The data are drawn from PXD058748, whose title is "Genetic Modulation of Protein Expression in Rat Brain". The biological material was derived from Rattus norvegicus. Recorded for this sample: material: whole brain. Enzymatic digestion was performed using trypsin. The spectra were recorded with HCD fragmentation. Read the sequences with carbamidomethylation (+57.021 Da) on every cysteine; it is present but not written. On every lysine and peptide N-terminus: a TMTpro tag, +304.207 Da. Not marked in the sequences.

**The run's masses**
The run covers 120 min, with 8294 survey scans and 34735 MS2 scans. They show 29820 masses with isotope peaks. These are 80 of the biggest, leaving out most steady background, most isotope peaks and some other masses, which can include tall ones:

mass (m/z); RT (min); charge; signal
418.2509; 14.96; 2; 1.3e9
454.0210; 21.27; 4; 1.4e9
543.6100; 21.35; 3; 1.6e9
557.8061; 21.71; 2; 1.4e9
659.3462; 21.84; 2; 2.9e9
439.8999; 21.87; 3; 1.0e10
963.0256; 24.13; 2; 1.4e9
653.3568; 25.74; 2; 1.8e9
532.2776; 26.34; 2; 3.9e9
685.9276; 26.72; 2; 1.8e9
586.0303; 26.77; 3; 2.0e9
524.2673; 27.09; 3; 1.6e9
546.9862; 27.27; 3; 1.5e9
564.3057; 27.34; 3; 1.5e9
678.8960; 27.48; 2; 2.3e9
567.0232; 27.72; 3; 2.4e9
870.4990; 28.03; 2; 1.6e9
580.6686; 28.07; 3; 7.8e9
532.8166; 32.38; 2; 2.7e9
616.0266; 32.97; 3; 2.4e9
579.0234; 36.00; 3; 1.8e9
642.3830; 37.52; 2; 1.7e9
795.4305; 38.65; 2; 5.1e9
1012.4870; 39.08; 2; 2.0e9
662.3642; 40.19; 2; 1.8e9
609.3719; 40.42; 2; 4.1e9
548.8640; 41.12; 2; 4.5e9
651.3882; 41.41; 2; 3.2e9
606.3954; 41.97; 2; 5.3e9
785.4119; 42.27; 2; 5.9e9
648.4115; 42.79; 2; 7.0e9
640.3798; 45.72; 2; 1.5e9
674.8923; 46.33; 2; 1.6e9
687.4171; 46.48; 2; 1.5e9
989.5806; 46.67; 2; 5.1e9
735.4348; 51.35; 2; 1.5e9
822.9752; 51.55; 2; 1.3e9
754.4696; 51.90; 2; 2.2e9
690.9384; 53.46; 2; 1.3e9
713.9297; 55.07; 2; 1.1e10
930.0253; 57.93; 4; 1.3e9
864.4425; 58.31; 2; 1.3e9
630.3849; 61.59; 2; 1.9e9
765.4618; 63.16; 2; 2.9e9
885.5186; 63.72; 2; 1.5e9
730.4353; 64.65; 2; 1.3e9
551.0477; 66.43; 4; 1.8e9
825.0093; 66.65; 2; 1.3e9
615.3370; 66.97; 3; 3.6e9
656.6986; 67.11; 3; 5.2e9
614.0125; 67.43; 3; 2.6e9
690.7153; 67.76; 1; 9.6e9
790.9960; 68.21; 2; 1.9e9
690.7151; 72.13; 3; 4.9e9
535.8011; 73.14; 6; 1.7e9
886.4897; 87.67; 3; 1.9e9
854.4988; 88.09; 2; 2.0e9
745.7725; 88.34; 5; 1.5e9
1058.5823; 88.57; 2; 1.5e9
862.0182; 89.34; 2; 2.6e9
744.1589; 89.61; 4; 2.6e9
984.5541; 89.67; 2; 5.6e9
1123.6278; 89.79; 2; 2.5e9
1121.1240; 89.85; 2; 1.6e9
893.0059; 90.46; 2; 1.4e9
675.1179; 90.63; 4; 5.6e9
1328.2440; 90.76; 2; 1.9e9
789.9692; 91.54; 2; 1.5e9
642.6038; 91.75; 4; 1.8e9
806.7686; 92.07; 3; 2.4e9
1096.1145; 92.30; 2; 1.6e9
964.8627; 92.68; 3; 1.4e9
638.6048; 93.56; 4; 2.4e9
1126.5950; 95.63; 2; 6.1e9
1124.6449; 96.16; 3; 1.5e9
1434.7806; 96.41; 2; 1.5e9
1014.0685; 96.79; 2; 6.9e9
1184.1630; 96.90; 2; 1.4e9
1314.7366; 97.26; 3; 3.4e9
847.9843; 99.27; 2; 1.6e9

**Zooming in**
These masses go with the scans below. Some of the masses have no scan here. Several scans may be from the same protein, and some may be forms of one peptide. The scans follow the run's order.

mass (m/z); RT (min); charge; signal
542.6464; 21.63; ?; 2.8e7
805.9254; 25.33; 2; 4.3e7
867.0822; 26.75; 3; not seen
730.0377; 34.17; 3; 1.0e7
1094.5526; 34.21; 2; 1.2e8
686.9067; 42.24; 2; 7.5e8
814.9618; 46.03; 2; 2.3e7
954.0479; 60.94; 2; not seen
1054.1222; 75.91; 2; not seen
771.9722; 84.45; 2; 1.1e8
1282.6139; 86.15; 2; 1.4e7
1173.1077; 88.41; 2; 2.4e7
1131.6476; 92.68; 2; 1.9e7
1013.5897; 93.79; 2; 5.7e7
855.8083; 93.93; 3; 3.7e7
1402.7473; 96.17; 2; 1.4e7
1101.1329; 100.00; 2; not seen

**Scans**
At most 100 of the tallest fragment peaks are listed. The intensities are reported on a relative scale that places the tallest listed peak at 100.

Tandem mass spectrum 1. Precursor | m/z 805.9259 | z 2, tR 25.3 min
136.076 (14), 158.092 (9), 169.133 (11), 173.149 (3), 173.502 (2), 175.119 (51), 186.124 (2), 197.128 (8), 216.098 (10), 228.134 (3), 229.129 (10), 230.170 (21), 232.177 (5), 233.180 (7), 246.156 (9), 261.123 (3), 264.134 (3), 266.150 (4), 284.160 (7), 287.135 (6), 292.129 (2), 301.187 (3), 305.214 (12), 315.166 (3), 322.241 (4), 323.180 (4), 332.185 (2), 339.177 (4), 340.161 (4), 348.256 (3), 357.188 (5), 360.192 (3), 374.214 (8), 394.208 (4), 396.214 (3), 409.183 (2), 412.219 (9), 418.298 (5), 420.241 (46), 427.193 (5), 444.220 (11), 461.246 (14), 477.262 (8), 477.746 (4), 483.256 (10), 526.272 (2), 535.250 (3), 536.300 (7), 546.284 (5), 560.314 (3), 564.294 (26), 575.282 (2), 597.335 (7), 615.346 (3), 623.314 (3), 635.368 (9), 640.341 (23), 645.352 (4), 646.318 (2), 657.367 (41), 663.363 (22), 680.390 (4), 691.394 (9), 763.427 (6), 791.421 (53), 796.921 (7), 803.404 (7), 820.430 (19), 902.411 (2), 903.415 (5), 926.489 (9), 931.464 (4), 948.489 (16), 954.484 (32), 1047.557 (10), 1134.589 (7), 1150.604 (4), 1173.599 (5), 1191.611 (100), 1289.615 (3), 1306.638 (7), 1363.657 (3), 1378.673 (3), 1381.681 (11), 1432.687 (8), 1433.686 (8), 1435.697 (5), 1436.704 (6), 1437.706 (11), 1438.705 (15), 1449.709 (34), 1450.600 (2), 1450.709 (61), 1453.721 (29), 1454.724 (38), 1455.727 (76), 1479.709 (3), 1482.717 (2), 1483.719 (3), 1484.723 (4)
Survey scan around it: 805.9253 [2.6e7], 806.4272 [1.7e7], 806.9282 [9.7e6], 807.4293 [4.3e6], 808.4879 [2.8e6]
Assignments: 175.119 (y1+ +R), 246.156 (y2+ +A), 374.214 (y3+ +Q), 461.246 (y4+ +S), 560.314 (y5+ +V), 657.367 (y6+ +P), 820.430 (y7+ +Y), 948.489 (y8+ +Q), 1047.557 (y9+ +V), 1134.589 (y10+ +S), 1191.611 (y11+ +G), 420.241 (b1+ +D), 477.262 (b2+ +G), 564.294 (b3+ +S), 663.363 (b4+ +V), 791.421 (b5+ +Q), 954.484 (b6+ +Y), 1150.604 (b8+ +PV), 158.092 (y1-NH3+), 229.129 (y2-NH3+), 357.188 (y3-NH3+), 444.220 (y4-NH3+), 640.341 (y6-NH3+), 803.404 (y7-NH3+), 931.464 (y8-NH3+), 1173.599 (y11-H2O+), 546.284 (b3-H2O+), 645.352 (b4-H2O+), 536.300 (a3+), 635.368 (a4+), 763.427 (a5+), 926.489 (a6+), 796.921 (precursor-H2O++), 169.133 (int(PV-CO)), 197.128 (int(PV)), 216.098 (int(SQ)), 228.134 (int(VQ)), 261.123 (int(YP)), 264.134 (int(QY-CO)), 266.150 (int(PVS-H2O)), 284.160 (int(PVS)), 287.135 (int(SQA)), 292.129 (int(QY)), 315.166 (int(SVQ)), 360.192 (int(YPV)), 412.219 (int(PVSQ)), 483.256 (int(PVSQA)), 136.076 (imm. Y), 305.214 (tag ion)
Best hit: DGSVQYPVSQAR, 99%
From: Hyaluronan and proteoglycan link protein 4 (Hapln4, A0ABK0LGA2)

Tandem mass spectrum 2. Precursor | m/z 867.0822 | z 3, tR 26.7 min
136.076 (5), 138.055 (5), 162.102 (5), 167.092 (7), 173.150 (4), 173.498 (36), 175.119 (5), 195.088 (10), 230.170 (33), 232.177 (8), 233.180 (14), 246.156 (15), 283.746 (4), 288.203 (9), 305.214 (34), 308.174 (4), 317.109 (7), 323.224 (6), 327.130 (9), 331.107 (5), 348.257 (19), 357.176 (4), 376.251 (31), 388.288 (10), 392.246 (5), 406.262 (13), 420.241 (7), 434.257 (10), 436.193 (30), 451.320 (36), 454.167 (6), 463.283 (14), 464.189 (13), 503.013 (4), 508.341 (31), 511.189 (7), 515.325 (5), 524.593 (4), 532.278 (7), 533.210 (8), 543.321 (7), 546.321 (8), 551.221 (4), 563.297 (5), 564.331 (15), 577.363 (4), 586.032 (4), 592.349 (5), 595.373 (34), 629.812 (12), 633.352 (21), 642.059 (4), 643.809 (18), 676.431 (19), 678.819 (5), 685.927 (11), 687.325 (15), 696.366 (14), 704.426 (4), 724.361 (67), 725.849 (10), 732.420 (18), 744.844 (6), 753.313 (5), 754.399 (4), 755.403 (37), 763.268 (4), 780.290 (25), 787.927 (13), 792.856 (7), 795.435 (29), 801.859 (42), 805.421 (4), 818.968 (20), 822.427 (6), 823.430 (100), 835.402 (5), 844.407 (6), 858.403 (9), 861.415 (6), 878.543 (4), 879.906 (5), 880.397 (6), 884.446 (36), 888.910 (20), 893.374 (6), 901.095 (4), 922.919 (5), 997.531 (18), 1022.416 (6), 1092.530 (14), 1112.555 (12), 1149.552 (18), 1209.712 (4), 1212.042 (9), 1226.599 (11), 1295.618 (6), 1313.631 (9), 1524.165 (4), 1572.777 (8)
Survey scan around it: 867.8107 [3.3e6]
Assignments: 451.320 (y1+ +K), 508.341 (y2+ +G), 595.373 (y3+ +S), 755.403 (y4+ +C), 884.446 (y5+ +E), 997.531 (y6+ +I), 1112.555 (y7+ +D), 1226.599 (y8+ +N), 1313.631 (y9+ +S), 725.849 (y10++ +H), 888.910 (y14++), 376.251 (b1+ +A), 463.283 (b2+ +S), 564.331 (b3+ +T), 724.361 (b4+ +C), 823.430 (b5+ +V), 1092.530 (b8+ +PGD), 1149.552 (b9+ +G), 643.809 (b10++ +H), 687.325 (b11++ +S), 801.859 (b13++ +ND), 858.403 (b14++ +I), 922.919 (b15++ +E), 577.363 (y3-H2O+), 1295.618 (y9-H2O+), 879.906 (y14-H2O++), 880.397 (y14-NH3++), 546.321 (b3-H2O+), 805.421 (b5-H2O+), 792.856 (b13-H2O++), 348.257 (a1+), 696.366 (a4+), 795.435 (a5+), 861.415 (precursor-NH3+++), 167.092 (int(GH-CO)), 195.088 (int(GH)), 317.109 (int(SND)), 327.130 (int(PGDG)), 454.167 (int(HSND)), 464.189 (int(PGDGH)), 551.221 (int(PGDGHS)), 305.214 (tag ion)
Best hit: ASTCVPGDGHSNDIECSGK, 99%
From: Delta and Notch-like epidermal growth factor-related receptor (Dner, A0A1W2Q656)

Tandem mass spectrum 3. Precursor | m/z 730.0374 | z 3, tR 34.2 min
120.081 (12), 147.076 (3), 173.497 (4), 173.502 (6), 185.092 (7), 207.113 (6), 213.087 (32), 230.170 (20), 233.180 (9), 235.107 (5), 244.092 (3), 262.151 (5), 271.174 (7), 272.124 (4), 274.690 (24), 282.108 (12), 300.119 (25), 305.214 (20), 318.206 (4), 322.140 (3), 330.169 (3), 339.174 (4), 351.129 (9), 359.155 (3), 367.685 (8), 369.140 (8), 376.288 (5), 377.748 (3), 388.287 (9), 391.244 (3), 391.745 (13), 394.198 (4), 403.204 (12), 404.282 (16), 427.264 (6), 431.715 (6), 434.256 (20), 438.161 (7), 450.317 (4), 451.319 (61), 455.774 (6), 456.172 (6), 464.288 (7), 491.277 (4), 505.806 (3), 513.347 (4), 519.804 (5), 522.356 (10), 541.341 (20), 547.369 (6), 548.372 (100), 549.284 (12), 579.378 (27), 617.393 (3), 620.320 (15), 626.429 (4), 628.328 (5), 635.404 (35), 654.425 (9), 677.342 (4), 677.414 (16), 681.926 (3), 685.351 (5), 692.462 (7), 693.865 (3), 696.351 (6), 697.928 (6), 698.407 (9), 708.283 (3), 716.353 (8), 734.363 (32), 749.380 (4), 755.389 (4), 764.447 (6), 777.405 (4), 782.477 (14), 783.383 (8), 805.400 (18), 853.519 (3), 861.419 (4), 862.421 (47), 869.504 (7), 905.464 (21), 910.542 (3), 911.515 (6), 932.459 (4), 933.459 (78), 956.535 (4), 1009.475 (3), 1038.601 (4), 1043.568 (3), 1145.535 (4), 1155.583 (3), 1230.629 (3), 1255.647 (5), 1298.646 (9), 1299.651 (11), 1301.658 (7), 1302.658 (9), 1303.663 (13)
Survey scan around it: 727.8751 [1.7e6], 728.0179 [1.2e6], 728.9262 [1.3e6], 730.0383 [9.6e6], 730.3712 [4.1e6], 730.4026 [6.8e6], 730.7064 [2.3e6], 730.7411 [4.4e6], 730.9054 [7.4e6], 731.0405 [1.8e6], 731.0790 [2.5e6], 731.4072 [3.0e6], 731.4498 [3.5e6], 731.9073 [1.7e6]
Assignments: 451.319 (y1+ +K), 548.372 (y2+ +P), 274.690 (y2++), 635.404 (y3+ +S), 318.206 (y3++), 782.477 (y4+ +F), 869.504 (y5+ +S), 956.535 (y6+ +S), 1043.568 (y7+ +S), 1255.647 (y9+ +PD), 628.328 (y9++), 434.256 (b1+ +E), 491.277 (b2+ +G), 620.320 (b3+ +E), 677.342 (b4+ +G), 734.363 (b5+ +G), 805.400 (b6+ +A), 862.421 (b7+ +G), 933.459 (b8+ +A), 1145.535 (b10+ +PD), 617.393 (y3-H2O+), 716.353 (b5-H2O+), 777.405 (a6+), 905.464 (a8+), 185.092 (int(SP)), 207.113 (int(SF-CO)), 213.087 (int(PD)), 235.107 (int(SF)), 244.092 (int(GEG)), 282.108 (int(PDS-H2O)), 300.119 (int(PDS)), 322.140 (int(SSF)), 120.081 (imm. F), 305.214 (tag ion)
Best hit: EGEGGAGAPDSSSFSPK, 99%
From: Microtubule-associated protein 1A (Map1a, P34926)
Likely also present: EDFSPEK (2+, m/z 730.40): 549.284 (b2+), 677.414 (y3+), 696.351 (b3+), 764.447 (y4+), 783.383 (b4+), 911.515 (y5+), 1009.475 (b6+)

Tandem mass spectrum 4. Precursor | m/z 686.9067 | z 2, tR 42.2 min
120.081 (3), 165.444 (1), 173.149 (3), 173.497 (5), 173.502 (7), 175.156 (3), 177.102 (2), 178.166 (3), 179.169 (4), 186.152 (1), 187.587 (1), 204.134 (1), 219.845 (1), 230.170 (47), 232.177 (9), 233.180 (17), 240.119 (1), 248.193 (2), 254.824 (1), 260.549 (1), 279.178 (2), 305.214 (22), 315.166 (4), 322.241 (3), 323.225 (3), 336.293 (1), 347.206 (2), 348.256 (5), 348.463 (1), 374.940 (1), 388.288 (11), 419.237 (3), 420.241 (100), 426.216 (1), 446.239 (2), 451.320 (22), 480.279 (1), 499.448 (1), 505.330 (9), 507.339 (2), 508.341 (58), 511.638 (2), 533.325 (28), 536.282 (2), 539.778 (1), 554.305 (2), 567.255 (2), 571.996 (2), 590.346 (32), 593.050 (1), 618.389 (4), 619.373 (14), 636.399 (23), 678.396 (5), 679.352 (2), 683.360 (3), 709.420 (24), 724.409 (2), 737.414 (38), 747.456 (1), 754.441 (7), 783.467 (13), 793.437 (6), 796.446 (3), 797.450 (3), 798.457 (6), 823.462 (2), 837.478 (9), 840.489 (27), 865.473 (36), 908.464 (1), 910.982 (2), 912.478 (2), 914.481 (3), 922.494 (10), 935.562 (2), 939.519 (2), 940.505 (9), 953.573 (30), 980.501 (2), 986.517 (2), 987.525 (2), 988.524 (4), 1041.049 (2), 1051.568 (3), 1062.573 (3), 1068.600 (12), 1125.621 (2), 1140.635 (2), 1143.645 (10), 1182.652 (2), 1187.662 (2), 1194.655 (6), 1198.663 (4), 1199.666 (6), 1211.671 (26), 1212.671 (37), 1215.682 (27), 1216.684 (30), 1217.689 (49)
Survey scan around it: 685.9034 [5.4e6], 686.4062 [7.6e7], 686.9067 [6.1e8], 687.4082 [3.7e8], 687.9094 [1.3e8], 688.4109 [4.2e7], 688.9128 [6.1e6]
Assignments: 451.320 (y1+ +K), 508.341 (y2+ +G), 636.399 (y3+ +Q), 783.467 (y4+ +F), 840.489 (y5+ +G), 953.573 (y6+ +L), 420.241 (b1+ +D), 533.325 (b2+ +L), 590.346 (b3+ +G), 737.414 (b4+ +F), 865.473 (b5+ +Q), 922.494 (b6+ +G), 618.389 (y3-H2O+), 619.373 (y3-NH3+), 823.462 (y5-NH3+), 505.330 (a2+), 709.420 (a4+), 837.478 (a5+), 678.396 (precursor-NH3++), 446.239 (int(LGFQ)), 120.081 (imm. F), 305.214 (tag ion)
Best hit: DLGFQGK, 99%
From: Microtubule-associated protein 1A (Map1a, P34926)

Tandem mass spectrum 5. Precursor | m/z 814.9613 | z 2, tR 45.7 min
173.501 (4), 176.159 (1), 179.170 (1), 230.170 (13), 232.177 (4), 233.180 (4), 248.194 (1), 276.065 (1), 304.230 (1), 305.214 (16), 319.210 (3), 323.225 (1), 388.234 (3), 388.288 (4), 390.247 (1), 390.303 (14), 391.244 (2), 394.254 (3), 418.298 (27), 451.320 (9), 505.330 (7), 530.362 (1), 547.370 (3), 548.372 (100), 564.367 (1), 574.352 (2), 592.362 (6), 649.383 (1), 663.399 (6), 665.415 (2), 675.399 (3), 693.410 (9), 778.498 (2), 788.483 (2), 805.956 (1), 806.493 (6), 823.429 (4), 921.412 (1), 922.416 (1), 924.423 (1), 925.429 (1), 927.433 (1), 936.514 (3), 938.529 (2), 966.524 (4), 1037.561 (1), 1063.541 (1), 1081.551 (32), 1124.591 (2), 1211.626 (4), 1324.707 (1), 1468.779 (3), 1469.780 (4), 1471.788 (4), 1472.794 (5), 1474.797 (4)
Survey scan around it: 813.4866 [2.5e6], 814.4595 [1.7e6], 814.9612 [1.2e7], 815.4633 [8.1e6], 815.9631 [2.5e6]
Assignments: 451.320 (y1+ +K), 548.372 (y2+ +P), 663.399 (y3+ +D), 823.429 (y4+ +C), 936.514 (y5+ +L), 1037.561 (y6+ +T), 1124.591 (y7+ +S), 1211.626 (y8+ +S), 418.298 (b1+ +I), 505.330 (b2+ +S), 592.362 (b3+ +S), 693.410 (b4+ +T), 806.493 (b5+ +L), 966.524 (b6+ +C), 1081.551 (b7+ +D), 530.362 (y2-H2O+), 574.352 (b3-H2O+), 675.399 (b4-H2O+), 788.483 (b5-H2O+), 1063.541 (b7-H2O+), 390.303 (a1+), 564.367 (a3+), 665.415 (a4+), 778.498 (a5+), 938.529 (a6+), 805.956 (precursor-H2O++), 276.065 (int(CD)), 305.214 (tag ion)
Best hit: ISSTLCDPK, 99%
From: Glutamate receptor ionotropic, delta-2 (Grid2, Q63226)

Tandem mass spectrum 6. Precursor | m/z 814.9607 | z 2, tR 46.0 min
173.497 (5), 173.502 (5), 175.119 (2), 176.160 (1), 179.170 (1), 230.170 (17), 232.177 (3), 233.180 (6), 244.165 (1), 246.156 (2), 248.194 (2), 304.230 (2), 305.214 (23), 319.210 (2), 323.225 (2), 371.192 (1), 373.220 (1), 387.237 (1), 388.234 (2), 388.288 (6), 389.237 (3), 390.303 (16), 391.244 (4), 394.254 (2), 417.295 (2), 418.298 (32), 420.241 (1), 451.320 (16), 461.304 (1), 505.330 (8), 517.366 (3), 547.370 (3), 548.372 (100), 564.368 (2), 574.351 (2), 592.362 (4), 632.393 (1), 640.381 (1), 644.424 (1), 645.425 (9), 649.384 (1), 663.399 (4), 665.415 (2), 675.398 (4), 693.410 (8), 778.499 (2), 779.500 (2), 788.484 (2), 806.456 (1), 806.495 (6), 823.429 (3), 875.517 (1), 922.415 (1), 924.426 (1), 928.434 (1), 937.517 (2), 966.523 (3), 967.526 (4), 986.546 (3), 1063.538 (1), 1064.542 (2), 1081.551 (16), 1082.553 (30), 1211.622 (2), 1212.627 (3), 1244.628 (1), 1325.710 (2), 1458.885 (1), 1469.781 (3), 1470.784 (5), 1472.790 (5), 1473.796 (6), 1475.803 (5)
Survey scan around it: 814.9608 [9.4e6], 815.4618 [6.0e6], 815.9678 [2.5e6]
The same precursor as scan 5 and at about the same time. Recurring here: scan 5's b5+, b6+, b7+, y1+, y2+, y3+, y4+ and y8+.
Assignments: 451.320 (y1+ +K), 548.372 (y2+ +P), 663.399 (y3+ +D), 823.429 (y4+ +C), 1211.622 (y8+), 418.298 (b1+ +I), 505.330 (b2+ +S), 592.362 (b3+ +S), 693.410 (b4+ +T), 806.495 (b5+ +L), 966.523 (b6+ +C), 1081.551 (b7+ +D), 574.351 (b3-H2O+), 675.398 (b4-H2O+), 788.484 (b5-H2O+), 1063.538 (b7-H2O+), 390.303 (a1+), 564.368 (a3+), 665.415 (a4+), 778.499 (a5+), 305.214 (tag ion)
Best hit: ISSTLCDPK, 99%
From: Glutamate receptor ionotropic, delta-2 (Grid2, Q63226)

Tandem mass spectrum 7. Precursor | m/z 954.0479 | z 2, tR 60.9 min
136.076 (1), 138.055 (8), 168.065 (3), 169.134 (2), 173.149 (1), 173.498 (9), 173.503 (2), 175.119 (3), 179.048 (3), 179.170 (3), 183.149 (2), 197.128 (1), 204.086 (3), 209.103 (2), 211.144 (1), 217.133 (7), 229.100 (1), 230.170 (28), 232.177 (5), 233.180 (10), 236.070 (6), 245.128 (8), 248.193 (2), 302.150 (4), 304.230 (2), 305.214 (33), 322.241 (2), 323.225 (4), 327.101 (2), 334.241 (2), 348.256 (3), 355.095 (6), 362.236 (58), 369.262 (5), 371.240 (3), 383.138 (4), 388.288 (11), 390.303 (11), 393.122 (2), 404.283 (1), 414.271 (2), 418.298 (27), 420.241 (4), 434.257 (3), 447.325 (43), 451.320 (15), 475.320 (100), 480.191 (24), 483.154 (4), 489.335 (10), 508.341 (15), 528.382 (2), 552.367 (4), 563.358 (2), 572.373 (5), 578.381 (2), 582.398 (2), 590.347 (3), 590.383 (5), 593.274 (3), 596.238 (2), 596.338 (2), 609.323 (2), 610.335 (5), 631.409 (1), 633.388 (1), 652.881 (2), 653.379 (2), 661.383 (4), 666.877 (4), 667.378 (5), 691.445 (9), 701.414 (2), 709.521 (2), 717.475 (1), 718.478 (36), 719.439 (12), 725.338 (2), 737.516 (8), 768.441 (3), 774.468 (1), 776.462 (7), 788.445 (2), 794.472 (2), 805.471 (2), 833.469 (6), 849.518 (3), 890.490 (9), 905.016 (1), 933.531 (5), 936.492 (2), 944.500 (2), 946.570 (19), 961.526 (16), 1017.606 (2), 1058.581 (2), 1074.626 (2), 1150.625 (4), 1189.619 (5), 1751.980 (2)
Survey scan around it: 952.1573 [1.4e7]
Assignments: 451.320 (y1+ +K), 508.341 (y2+ +G), 718.478 (y4+ +PL), 849.518 (y5+ +M), 946.570 (y6+ +P), 1017.606 (y7+ +A), 1074.626 (y8+ +G), 418.298 (b1+ +I), 489.335 (b2+ +A), 590.383 (b3+ +T), 833.469 (b5+ +EN), 890.490 (b6+ +G), 961.526 (b7+ +A), 1058.581 (b8+ +P), 1189.619 (b9+ +M), 572.373 (b3-H2O+), 701.414 (b4-H2O+), 944.500 (b7-NH3+), 390.303 (a1+), 805.471 (a5+), 933.531 (a7+), 305.214 (tag ion)
Best hit: IATENGAPMPLGK, 99%
From: Synaptic vesicle 2-related protein (Svop, Q9Z2I7)

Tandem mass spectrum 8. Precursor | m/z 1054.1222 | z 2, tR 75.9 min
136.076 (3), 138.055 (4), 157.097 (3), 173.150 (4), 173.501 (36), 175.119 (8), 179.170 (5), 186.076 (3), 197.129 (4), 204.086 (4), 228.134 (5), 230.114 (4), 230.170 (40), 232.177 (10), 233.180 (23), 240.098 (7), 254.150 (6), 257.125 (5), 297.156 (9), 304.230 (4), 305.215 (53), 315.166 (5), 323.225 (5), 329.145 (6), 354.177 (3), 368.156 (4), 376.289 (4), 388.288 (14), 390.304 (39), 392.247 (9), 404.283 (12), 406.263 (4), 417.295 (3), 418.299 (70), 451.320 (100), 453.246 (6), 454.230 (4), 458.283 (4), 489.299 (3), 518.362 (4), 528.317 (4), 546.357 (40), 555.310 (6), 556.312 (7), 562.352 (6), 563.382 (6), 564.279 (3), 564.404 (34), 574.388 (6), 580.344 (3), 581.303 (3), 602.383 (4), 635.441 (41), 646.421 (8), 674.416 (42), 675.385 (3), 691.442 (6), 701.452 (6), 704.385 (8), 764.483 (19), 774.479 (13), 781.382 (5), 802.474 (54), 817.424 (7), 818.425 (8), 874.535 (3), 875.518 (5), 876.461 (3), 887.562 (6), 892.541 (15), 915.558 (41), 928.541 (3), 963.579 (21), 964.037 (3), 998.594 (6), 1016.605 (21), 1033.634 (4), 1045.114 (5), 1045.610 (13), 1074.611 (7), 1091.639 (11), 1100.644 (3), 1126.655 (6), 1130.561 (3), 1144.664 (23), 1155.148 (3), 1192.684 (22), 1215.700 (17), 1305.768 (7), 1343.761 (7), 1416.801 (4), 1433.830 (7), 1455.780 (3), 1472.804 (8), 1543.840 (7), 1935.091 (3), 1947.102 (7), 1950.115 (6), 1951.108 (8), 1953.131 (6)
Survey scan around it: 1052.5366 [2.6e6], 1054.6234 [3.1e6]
Assignments: 451.320 (y1+ +K), 564.404 (y2+ +L), 635.441 (y3+ +A), 764.483 (y4+ +E), 892.541 (y5+ +Q), 963.579 (y6+ +A), 1091.639 (y7+ +Q), 1192.684 (y8+ +T), 1305.768 (y9+ +L), 1433.830 (y10+ +Q), 418.299 (b1+ +L), 546.357 (b2+ +Q), 674.416 (b3+ +Q), 802.474 (b4+ +Q), 915.558 (b5+ +L), 1016.605 (b6+ +T), 1144.664 (b7+ +Q), 1215.700 (b8+ +A), 1343.761 (b9+ +Q), 1472.804 (b10+ +E), 1543.840 (b11+ +A), 874.535 (y5-H2O+), 875.518 (y5-NH3+), 1074.611 (y7-NH3+), 1416.801 (y10-NH3+), 998.594 (b6-H2O+), 1126.655 (b7-H2O+), 1455.780 (b10-NH3+), 390.304 (a1+), 518.362 (a2+), 646.421 (a3+), 774.479 (a4+), 887.562 (a5+), 1045.114 (precursor-H2O++), 1045.610 (precursor-NH3++), 230.114 (int(TQ)), 257.125 (int(QQ)), 329.145 (int(AQE)), 305.215 (tag ion)
Best hit: LQQQLTQAQEALK, 99%
From: Transducin beta-like protein 2 (Tbl2, A6J0E6)

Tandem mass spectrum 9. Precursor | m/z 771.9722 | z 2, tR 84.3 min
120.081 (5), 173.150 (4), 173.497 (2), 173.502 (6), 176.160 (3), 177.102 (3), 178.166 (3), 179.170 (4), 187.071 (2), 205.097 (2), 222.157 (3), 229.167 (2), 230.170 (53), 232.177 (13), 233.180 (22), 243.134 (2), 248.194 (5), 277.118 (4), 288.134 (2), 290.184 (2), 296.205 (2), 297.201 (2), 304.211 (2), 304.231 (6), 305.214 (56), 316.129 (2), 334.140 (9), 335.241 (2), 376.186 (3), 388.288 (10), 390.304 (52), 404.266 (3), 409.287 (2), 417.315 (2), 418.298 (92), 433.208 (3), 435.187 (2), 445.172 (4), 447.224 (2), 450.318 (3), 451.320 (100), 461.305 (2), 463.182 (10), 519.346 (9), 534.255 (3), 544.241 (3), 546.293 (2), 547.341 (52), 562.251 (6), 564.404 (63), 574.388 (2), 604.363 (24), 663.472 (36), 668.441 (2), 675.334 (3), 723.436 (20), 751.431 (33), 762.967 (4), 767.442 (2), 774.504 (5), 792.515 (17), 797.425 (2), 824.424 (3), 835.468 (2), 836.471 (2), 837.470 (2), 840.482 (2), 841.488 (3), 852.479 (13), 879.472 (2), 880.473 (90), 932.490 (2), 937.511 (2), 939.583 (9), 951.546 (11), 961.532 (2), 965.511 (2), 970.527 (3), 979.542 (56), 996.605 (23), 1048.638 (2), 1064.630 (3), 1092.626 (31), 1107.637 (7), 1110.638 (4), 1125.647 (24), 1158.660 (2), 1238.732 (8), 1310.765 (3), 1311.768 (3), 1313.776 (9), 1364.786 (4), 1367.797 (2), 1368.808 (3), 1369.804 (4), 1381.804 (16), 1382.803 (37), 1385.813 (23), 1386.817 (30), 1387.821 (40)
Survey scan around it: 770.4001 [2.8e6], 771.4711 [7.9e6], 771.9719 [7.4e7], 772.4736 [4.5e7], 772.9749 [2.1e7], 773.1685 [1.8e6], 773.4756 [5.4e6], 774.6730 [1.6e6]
Assignments: 451.320 (y1+ +K), 564.404 (y2+ +L), 663.472 (y3+ +V), 792.515 (y4+ +E), 939.583 (y5+ +F), 996.605 (y6+ +G), 1125.647 (y7+ +E), 418.298 (b1+ +I), 547.341 (b2+ +E), 604.363 (b3+ +G), 751.431 (b4+ +F), 880.473 (b5+ +E), 979.542 (b6+ +V), 1092.626 (b7+ +L), 774.504 (y4-H2O+), 1107.637 (y7-H2O+), 961.532 (b6-H2O+), 390.304 (a1+), 519.346 (a2+), 723.436 (a4+), 852.479 (a5+), 951.546 (a6+), 1064.630 (a7+), 762.967 (precursor-H2O++), 177.102 (int(GF-CO)), 187.071 (int(EG)), 205.097 (int(GF)), 277.118 (int(FE)), 316.129 (int(EGF-H2O)), 334.140 (int(EGF)), 376.186 (int(FEV)), 433.208 (int(GFEV)), 463.182 (int(EGFE)), 120.081 (imm. F), 305.214 (tag ion)
Best hit: IEGFEVLK, 99%
From: Protein phosphatase 1 regulatory subunit 7 (Ppp1r7, Q5HZV9)

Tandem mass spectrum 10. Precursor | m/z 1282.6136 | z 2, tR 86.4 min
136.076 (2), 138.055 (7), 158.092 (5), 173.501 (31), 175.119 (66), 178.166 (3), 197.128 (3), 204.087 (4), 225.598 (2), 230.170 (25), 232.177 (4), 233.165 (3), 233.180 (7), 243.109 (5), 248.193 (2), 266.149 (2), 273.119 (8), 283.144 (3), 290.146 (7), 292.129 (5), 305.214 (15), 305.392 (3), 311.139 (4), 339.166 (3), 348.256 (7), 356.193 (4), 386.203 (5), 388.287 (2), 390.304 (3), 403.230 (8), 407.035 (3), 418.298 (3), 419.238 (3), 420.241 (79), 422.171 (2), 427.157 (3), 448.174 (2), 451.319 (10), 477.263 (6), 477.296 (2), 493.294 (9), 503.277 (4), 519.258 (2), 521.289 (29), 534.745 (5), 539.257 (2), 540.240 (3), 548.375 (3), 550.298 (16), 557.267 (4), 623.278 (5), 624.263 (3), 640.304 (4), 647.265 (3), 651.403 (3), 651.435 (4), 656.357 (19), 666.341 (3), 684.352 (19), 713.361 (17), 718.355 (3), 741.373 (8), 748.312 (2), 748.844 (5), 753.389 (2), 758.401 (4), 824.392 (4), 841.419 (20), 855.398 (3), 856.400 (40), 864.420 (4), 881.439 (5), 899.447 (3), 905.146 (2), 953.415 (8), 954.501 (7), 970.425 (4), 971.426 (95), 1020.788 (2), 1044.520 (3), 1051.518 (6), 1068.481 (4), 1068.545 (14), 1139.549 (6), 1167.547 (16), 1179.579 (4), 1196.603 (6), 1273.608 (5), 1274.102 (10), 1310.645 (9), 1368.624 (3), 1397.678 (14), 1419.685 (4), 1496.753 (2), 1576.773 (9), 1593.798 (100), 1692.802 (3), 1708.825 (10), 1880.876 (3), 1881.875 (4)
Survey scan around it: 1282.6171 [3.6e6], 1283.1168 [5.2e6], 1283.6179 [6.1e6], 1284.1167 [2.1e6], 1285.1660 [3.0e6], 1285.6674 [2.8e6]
Assignments: 175.119 (y1+ +R), 290.146 (y2+ +D), 403.230 (y3+ +L), 550.298 (y4+ +F), 713.361 (y5+ +Y), 841.419 (y6+ +Q), 954.501 (y7+ +I), 1068.545 (y8+ +N), 1196.603 (y9+ +Q), 1310.645 (y10+ +N), 1397.678 (y11+ +S), 1496.753 (y12+ +V), 1593.798 (y13+ +P), 1708.825 (y14+ +D), 1880.876 (y16+ +GD), 420.241 (b1+ +D), 521.289 (b2+ +T), 684.352 (b3+ +Y), 741.373 (b4+ +G), 856.400 (b5+ +D), 971.426 (b6+ +D), 1068.481 (b7+ +P), 1167.547 (b8+ +V), 1368.624 (b10+ +SN), 158.092 (y1-NH3+), 273.119 (y2-NH3+), 386.203 (y3-NH3+), 824.392 (y6-NH3+), 1051.518 (y8-NH3+), 1179.579 (y9-NH3+), 1576.773 (y13-NH3+), 503.277 (b2-H2O+), 666.341 (b3-H2O+), 953.415 (b6-H2O+), 493.294 (a2+), 656.357 (a3+), 1139.549 (a8+), 1273.608 (precursor-H2O++), 1274.102 (precursor-NH3++), 197.128 (int(PV)), 243.109 (int(NQ)), 283.144 (int(YF-CO)), 292.129 (int(QY)), 311.139 (int(YF)), 356.193 (int(QNI)), 519.258 (int(NIQY)), 640.304 (int(PVSNQN)), 136.076 (imm. Y), 305.214 (tag ion), 1881.875 (y16+ M+1)
Best hit: DTYGDDPVSNQNIQYFLDR, 99%
From: [Pyruvate dehydrogenase (acetyl-transferring)] kinase isozyme 2, mitochondrial (Pdk2, Q64536)

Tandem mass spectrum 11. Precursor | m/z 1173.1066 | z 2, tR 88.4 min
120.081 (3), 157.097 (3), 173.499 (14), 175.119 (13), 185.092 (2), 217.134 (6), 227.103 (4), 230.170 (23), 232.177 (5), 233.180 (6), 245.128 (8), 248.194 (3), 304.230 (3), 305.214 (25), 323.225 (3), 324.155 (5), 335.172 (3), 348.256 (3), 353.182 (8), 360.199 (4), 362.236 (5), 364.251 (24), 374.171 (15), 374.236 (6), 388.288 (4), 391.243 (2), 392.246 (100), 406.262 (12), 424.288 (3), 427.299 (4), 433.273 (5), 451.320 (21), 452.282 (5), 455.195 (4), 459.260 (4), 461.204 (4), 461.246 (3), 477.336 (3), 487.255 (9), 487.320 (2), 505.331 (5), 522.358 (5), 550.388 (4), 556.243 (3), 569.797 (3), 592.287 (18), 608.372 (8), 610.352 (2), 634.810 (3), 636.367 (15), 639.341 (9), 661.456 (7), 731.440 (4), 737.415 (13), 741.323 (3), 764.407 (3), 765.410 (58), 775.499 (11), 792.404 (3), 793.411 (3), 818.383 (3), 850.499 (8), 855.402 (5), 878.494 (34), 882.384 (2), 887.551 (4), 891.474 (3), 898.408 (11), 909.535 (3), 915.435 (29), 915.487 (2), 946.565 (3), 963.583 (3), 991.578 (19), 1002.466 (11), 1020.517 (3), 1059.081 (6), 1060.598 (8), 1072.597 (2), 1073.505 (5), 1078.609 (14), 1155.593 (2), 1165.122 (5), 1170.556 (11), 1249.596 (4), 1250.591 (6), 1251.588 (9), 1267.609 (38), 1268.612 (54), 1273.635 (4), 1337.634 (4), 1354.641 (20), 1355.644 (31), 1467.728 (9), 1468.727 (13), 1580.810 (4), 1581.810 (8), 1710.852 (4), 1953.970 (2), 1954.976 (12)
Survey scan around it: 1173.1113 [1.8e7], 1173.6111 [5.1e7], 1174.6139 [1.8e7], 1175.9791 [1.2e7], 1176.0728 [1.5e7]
Assignments: 175.119 (y1+ +R), 360.199 (y3+ +GQ), 461.246 (y4+ +T), 592.287 (y5+ +M), 818.383 (y7+ +PE), 915.435 (y8+ +P), 1002.466 (y9+ +S), 1073.505 (y10+ +A), 1170.556 (y11+ +P), 1267.609 (y12+ +P), 1354.641 (y13+ +S), 1467.728 (y14+ +I), 1580.810 (y15+ +I), 1953.970 (y18+ +PFE), 392.246 (b1+ +S), 636.367 (b3+ +PF), 765.410 (b4+ +E), 878.494 (b5+ +I), 991.578 (b6+ +I), 1078.609 (b7+ +S), 898.408 (y8-NH3+), 1249.596 (y12-H2O+), 1250.591 (y12-NH3+), 1060.598 (b7-H2O+), 364.251 (a1+), 608.372 (a3+), 737.415 (a4+), 850.499 (a5+), 963.583 (a6+), 157.097 (int(SP-CO)), 185.092 (int(SP)), 217.134 (int(PF-CO)), 227.103 (int(PE)), 245.128 (int(PF)), 324.155 (int(PPE)), 353.182 (int(SPPA)), 374.171 (int(PFE)), 455.195 (int(PPEM)), 487.255 (int(PFEI)), 556.243 (int(PPEMT)), 120.081 (imm. F), 305.214 (tag ion), 1251.588 (y12-NH3+ M+1), 1268.612 (y12+ M+1), 1355.644 (y13+ M+1), 1468.727 (y14+ M+1)
Best hit: SPFEIISPPASPPEMTGQR, 99%
From: Microtubule-associated protein 1A (Map1a, P34926)

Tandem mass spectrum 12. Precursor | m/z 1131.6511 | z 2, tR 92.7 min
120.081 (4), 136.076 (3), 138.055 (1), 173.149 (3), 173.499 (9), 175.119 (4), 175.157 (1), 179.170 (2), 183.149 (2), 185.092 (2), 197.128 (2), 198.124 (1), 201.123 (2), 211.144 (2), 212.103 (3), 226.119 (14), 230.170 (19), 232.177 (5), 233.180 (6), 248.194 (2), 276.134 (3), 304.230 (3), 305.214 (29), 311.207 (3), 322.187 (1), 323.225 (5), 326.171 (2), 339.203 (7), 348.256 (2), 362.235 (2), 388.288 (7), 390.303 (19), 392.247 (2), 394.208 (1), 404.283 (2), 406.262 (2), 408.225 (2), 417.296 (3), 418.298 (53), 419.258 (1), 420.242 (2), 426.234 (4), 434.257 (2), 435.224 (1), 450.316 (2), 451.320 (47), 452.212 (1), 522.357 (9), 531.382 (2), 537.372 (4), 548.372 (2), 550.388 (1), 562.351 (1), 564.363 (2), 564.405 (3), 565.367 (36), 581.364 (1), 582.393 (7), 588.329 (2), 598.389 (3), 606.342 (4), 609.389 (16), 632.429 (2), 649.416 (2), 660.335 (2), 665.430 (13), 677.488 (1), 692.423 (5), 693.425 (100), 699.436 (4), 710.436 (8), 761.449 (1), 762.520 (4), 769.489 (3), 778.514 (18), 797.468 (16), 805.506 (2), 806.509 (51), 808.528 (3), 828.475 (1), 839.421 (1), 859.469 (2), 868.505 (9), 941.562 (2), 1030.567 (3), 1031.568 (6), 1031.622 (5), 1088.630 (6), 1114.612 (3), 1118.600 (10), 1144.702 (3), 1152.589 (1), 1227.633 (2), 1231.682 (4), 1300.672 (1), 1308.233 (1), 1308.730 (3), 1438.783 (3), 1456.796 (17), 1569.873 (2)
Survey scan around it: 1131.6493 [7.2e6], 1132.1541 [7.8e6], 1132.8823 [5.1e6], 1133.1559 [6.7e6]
Assignments: 451.320 (y1+ +K), 522.357 (y2+ +A), 609.389 (y3+ +S), 710.436 (y4+ +T), 797.468 (y5+ +S), 868.505 (y6+ +A), 1031.568 (y7+ +Y), 1118.600 (y8+ +S), 1231.682 (y9+ +I), 1456.796 (y11+ +PQ), 1569.873 (y12+ +I), 418.298 (b1+ +L), 565.367 (b2+ +F), 693.425 (b3+ +Q), 806.509 (b4+ +I), 1031.622 (b6+ +PQ), 1144.702 (b7+ +I), 692.423 (y4-H2O+), 1438.783 (y11-H2O+), 390.303 (a1+), 537.372 (a2+), 665.430 (a3+), 778.514 (a4+), 183.149 (int(IP-CO)), 198.124 (int(PQ-CO)), 201.123 (int(IS)), 211.144 (int(IP)), 226.119 (int(PQ)), 276.134 (int(FQ)), 339.203 (int(QIP)), 426.234 (int(PQIS)), 435.224 (int(ISYA)), 660.335 (int(PQISYA)), 120.081 (imm. F), 136.076 (imm. Y), 305.214 (tag ion)
Best hit: LFQIPQISYASTSAK, 99%
From: Metabotropic glutamate receptor 3 (Grm3, P31422) (or a close relative)

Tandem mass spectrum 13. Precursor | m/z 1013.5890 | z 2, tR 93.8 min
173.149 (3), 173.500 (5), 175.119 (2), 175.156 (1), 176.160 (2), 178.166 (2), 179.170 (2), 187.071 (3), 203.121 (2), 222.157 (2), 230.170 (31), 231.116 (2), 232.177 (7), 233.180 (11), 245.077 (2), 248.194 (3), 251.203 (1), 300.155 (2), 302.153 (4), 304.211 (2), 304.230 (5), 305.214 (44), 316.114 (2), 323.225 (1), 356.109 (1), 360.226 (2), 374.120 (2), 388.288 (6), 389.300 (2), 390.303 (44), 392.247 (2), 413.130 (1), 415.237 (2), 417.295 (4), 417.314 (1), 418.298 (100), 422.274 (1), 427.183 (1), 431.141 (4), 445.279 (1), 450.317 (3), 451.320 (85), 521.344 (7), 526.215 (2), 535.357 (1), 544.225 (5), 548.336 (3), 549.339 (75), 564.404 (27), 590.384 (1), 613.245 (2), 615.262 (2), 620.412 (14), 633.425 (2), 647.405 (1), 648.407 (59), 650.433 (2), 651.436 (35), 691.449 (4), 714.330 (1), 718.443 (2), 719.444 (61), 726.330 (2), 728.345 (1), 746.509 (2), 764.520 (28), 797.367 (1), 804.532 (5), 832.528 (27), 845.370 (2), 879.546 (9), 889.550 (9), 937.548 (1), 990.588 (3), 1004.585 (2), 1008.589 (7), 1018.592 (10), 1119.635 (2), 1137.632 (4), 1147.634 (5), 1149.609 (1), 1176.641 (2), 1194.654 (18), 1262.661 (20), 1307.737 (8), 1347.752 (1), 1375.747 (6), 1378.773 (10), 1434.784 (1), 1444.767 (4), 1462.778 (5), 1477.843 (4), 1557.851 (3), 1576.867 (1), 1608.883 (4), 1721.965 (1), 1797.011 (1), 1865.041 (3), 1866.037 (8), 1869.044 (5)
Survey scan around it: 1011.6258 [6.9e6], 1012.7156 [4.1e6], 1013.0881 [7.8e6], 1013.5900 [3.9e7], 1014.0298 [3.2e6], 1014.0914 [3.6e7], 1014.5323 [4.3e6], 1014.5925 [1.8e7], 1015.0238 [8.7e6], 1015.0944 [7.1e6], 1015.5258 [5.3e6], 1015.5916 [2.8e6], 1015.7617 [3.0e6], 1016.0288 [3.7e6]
Assignments: 451.320 (y1+ +K), 564.404 (y2+ +I), 651.436 (y3+ +S), 764.520 (y4+ +L), 879.546 (y5+ +D), 1008.589 (y6+ +E), 1137.632 (y7+ +E), 1194.654 (y8+ +G), 1307.737 (y9+ +L), 1378.773 (y10+ +A), 1477.843 (y11+ +V), 1608.883 (y12+ +M), 418.298 (b1+ +I), 549.339 (b2+ +M), 648.407 (b3+ +V), 719.444 (b4+ +A), 832.528 (b5+ +L), 889.550 (b6+ +G), 1018.592 (b7+ +E), 1147.634 (b8+ +E), 1262.661 (b9+ +D), 1375.747 (b10+ +L), 1462.778 (b11+ +S), 633.425 (y3-H2O+), 746.509 (y4-H2O+), 990.588 (y6-H2O+), 1176.641 (y8-H2O+), 1444.767 (b11-H2O+), 1557.851 (b12-H2O+), 390.303 (a1+), 521.344 (a2+), 620.412 (a3+), 691.449 (a4+), 804.532 (a5+), 1119.635 (a8+), 1347.752 (a10+), 1434.784 (a11+), 1004.585 (precursor-H2O++), 187.071 (int(GE)), 203.121 (int(MV-CO)), 231.116 (int(MV)), 245.077 (int(ED)), 300.155 (int(LGE)), 302.153 (int(MVA)), 316.114 (int(GEE)), 356.109 (int(EED-H2O)), 374.120 (int(EED)), 415.237 (int(MVAL)), 431.141 (int(GEED)), 305.214 (tag ion)
Best hit: IMVALGEEDLSIK, 99%
From: [Pyruvate dehydrogenase (acetyl-transferring)] kinase isozyme 2, mitochondrial (Pdk2, Q64536)

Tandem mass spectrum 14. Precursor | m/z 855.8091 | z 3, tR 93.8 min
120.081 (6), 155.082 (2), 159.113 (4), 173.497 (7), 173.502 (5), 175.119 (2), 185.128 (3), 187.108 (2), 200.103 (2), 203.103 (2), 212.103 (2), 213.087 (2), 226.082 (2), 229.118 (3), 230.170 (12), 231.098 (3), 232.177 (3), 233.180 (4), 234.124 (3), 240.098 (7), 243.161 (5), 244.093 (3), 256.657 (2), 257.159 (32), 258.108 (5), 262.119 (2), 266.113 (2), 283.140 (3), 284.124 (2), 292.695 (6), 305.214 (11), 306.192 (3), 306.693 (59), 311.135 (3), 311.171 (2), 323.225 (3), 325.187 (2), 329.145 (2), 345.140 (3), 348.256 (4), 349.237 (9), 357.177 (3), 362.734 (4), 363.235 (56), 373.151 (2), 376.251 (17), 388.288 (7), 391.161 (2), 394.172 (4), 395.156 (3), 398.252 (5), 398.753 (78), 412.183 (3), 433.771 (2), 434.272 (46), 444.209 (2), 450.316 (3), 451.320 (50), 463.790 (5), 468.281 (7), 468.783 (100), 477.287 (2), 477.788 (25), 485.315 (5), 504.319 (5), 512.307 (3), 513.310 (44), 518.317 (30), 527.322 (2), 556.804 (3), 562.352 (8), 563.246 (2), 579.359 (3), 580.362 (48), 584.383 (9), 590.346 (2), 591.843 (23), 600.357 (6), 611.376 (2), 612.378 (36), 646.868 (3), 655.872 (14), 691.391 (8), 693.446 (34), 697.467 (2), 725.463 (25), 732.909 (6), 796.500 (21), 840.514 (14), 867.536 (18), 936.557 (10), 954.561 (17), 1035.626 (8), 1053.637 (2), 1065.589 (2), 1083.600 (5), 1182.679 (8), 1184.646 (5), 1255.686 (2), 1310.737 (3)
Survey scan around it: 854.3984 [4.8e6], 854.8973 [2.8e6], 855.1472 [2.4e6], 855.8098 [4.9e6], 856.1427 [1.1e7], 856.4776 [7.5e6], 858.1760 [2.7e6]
Assignments: 451.320 (y1+ +K), 580.362 (y2+ +E), 693.446 (y3+ +L), 840.514 (y4+ +F), 1083.600 (y6+ +EN), 1184.646 (y7+ +T), 1255.686 (y8+ +A), 376.251 (b1+ +A), 513.310 (b2+ +H), 257.159 (b2++), 612.378 (b3+ +V), 306.693 (b3++), 725.463 (b4+ +L), 363.235 (b4++), 796.500 (b5+ +A), 398.753 (b5++), 867.536 (b6+ +A), 434.272 (b6++), 954.561 (b7+ +S), 477.788 (b7++), 1053.637 (b8+ +V), 527.322 (b8++), 1182.679 (b9+ +E), 591.843 (b9++), 1310.737 (b10+ +Q), 655.872 (b10++), 691.391 (b11++ +A), 562.352 (y2-H2O+), 1065.589 (y6-H2O+), 936.557 (b7-H2O+), 468.783 (b7-H2O++), 1035.626 (b8-H2O+), 518.317 (b8-H2O++), 646.868 (b10-H2O++), 732.909 (b12-H2O++), 348.256 (a1+), 485.315 (a2+), 584.383 (a3+), 697.467 (a4+), 159.113 (int(SV-CO)), 185.128 (int(LA)), 187.108 (int(SV)), 200.103 (int(QA)), 203.103 (int(TE-CO)), 213.087 (int(TE-H2O)), 226.082 (int(EN-H2O)), 229.118 (int(VE)), 231.098 (int(TE)), 234.124 (int(NF-CO)), 240.098 (int(EQ-H2O)), 244.093 (int(EN)), 258.108 (int(EQ)), 262.119 (int(NF)), 311.135 (int(EQA-H2O)), 329.145 (int(EQA)), 345.140 (int(TEN)), 357.177 (int(VEQ)), 373.151 (int(ENF-H2O)), 391.161 (int(ENF)), 444.209 (int(SVEQ)), 120.081 (imm. F), 305.214 (tag ion)
Best hit: AHVLAASVEQATENFLEK, 95%
From: Catenin alpha-1 (Ctnna1, Q5U302)

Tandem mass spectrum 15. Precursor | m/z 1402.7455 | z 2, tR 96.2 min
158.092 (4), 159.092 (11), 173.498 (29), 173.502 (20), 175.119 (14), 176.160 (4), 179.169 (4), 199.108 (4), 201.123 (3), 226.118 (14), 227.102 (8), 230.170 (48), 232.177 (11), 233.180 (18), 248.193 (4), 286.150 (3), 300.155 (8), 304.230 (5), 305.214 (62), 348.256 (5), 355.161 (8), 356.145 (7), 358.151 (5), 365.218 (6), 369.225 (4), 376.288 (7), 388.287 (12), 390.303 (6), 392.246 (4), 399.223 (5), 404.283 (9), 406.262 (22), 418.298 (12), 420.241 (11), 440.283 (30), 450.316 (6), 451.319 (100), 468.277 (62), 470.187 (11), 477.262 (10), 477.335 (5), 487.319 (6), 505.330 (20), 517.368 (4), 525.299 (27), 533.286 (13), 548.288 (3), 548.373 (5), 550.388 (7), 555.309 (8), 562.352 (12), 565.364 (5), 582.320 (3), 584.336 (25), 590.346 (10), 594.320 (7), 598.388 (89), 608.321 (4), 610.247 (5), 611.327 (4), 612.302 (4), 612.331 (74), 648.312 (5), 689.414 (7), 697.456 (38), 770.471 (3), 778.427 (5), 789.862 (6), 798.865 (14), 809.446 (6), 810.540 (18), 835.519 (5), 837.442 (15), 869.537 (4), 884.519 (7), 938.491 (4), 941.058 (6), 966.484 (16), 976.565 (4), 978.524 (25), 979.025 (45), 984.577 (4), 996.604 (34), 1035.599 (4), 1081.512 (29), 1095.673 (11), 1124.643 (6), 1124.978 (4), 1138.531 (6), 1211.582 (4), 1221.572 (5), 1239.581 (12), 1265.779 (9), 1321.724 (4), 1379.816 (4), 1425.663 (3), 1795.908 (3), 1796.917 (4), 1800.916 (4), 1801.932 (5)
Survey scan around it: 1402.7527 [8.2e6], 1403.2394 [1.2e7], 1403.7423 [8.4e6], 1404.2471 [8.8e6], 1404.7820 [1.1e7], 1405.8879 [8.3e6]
Assignments: 451.319 (y1+ +K), 598.388 (y2+ +F), 697.456 (y3+ +V), 810.540 (y4+ +L), 996.604 (y6+ +GE), 1095.673 (y7+ +V), 1265.779 (y9+ +GL), 1379.816 (y10+ +N), 468.277 (b1+ +Y), 525.299 (b2+ +G), 612.331 (b3+ +S), 837.442 (b5+ +PQ), 966.484 (b6+ +E), 1081.512 (b7+ +D), 1138.531 (b8+ +G), 1239.581 (b9+ +T), 1425.663 (b10+ +W), 594.320 (b3-H2O+), 1221.572 (b9-H2O+), 440.283 (a1+), 584.336 (a3+), 809.446 (a5+), 938.491 (a6+), 1211.582 (a9+), 226.118 (int(PQ)), 300.155 (int(GEL)), 355.161 (int(PQE)), 358.151 (int(WNG)), 399.223 (int(LVGE)), 470.187 (int(PQED)), 159.092 (imm. W), 305.214 (tag ion)
Best hit: YGSPQEDGTWNGLVGELVFK, 99%
From: Glutamate receptor ionotropic, delta-2 (Grid2, Q63226)

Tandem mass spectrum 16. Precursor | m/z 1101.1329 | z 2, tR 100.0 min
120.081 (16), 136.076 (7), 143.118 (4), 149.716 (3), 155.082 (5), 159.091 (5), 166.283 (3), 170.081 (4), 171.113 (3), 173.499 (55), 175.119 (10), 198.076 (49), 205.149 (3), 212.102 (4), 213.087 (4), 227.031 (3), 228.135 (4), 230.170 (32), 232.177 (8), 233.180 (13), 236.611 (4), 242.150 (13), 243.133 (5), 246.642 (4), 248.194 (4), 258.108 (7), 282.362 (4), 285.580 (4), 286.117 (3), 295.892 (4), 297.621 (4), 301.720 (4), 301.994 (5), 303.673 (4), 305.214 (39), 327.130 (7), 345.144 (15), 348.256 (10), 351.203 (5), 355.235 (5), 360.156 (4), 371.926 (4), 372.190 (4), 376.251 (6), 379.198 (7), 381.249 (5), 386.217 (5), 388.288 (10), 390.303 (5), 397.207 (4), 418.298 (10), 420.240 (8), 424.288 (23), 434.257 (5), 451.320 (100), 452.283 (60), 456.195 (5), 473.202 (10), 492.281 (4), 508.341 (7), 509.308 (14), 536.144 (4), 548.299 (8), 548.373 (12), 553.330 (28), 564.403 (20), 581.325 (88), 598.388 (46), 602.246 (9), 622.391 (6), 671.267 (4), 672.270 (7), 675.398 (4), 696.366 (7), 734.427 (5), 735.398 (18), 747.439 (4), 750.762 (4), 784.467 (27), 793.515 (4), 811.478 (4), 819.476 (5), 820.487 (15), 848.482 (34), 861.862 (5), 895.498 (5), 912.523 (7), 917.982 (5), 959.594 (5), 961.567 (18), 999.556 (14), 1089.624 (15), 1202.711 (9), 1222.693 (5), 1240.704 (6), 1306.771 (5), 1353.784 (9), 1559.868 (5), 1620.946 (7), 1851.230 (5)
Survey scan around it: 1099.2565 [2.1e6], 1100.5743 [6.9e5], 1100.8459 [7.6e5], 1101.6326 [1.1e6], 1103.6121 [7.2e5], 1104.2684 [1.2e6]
Assignments: 451.320 (y1+ +K), 598.388 (y2+ +F), 784.467 (y3+ +W), 912.523 (y4+ +Q), 999.556 (y5+ +S), 1240.704 (y7+ +QL), 1353.784 (y8+ +L), 1620.946 (y11+ +PGI), 452.283 (b1+ +F), 581.325 (b2+ +E), 735.398 (b4+ +PG), 848.482 (b5+ +I), 961.567 (b6+ +L), 1089.624 (b7+ +Q), 1202.711 (b8+ +L), 895.498 (y4-NH3+), 1222.693 (y7-H2O+), 424.288 (a1+), 553.330 (a2+), 820.487 (a5+), 143.118 (int(GI-CO)), 155.082 (int(PG)), 171.113 (int(GI)), 242.150 (int(LQ)), 355.235 (int(ILQ)), 381.249 (int(PGIL)), 397.207 (int(EPGI)), 509.308 (int(PGILQ)), 622.391 (int(PGILQL)), 120.081 (imm. F), 159.091 (imm. W), 305.214 (tag ion)
Best hit: FEPGILQLSQWFK, 99%
From: Prostaglandin reductase 2 (Ptgr2, Q5BK81)

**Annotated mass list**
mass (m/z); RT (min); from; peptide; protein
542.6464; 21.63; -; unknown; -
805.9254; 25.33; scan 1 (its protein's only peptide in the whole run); DGSVQYPVSQAR; Hapln4 (rests on one peptide)
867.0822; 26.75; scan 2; ASTCVPGDGHSNDIECSGK; Dner
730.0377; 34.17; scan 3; EGEGGAGAPDSSSFSPK; Map1a
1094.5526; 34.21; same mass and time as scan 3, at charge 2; EGEGGAGAPDSSSFSPK; Map1a
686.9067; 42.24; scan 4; DLGFQGK; Map1a
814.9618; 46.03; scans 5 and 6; ISSTLCDPK; Grid2
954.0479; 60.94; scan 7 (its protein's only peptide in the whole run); IATENGAPMPLGK; Svop (rests on one peptide)
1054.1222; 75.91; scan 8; LQQQLTQAQEALK; Tbl2
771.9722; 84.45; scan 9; IEGFEVLK; Ppp1r7
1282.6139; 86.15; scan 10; DTYGDDPVSNQNIQYFLDR; Pdk2
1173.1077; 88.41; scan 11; SPFEIISPPASPPEMTGQR; Map1a
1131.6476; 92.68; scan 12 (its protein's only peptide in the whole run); LFQIPQISYASTSAK; Grm3 (or a close relative) (rests on one peptide)
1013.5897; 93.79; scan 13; IMVALGEEDLSIK; Pdk2
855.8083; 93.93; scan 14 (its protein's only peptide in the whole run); AHVLAASVEQATENFLEK; Ctnna1 (rests on one peptide)
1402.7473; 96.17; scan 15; YGSPQEDGTWNGLVGELVFK; Grid2
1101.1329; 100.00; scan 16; FEPGILQLSQWFK; Ptgr2

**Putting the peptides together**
- Scans 3, 4 and 11: 3 peptides of Microtubule-associated protein 1A (Map1a, P34926). These scans cover residues 701-707, 1757-1775 and 1883-1899 of its 2774 residues.
- Scans 5, 6 and 15: 2 peptides of Glutamate receptor ionotropic, delta-2 (Grid2, Q63226). These scans cover residues 305-313 and 496-515 of its 1007 residues.
- Scans 10 and 13: 2 peptides of [Pyruvate dehydrogenase (acetyl-transferring)] kinase isozyme 2, mitochondrial (Pdk2, Q64536). These scans cover residues 139-157 and 275-287 of its 407 residues.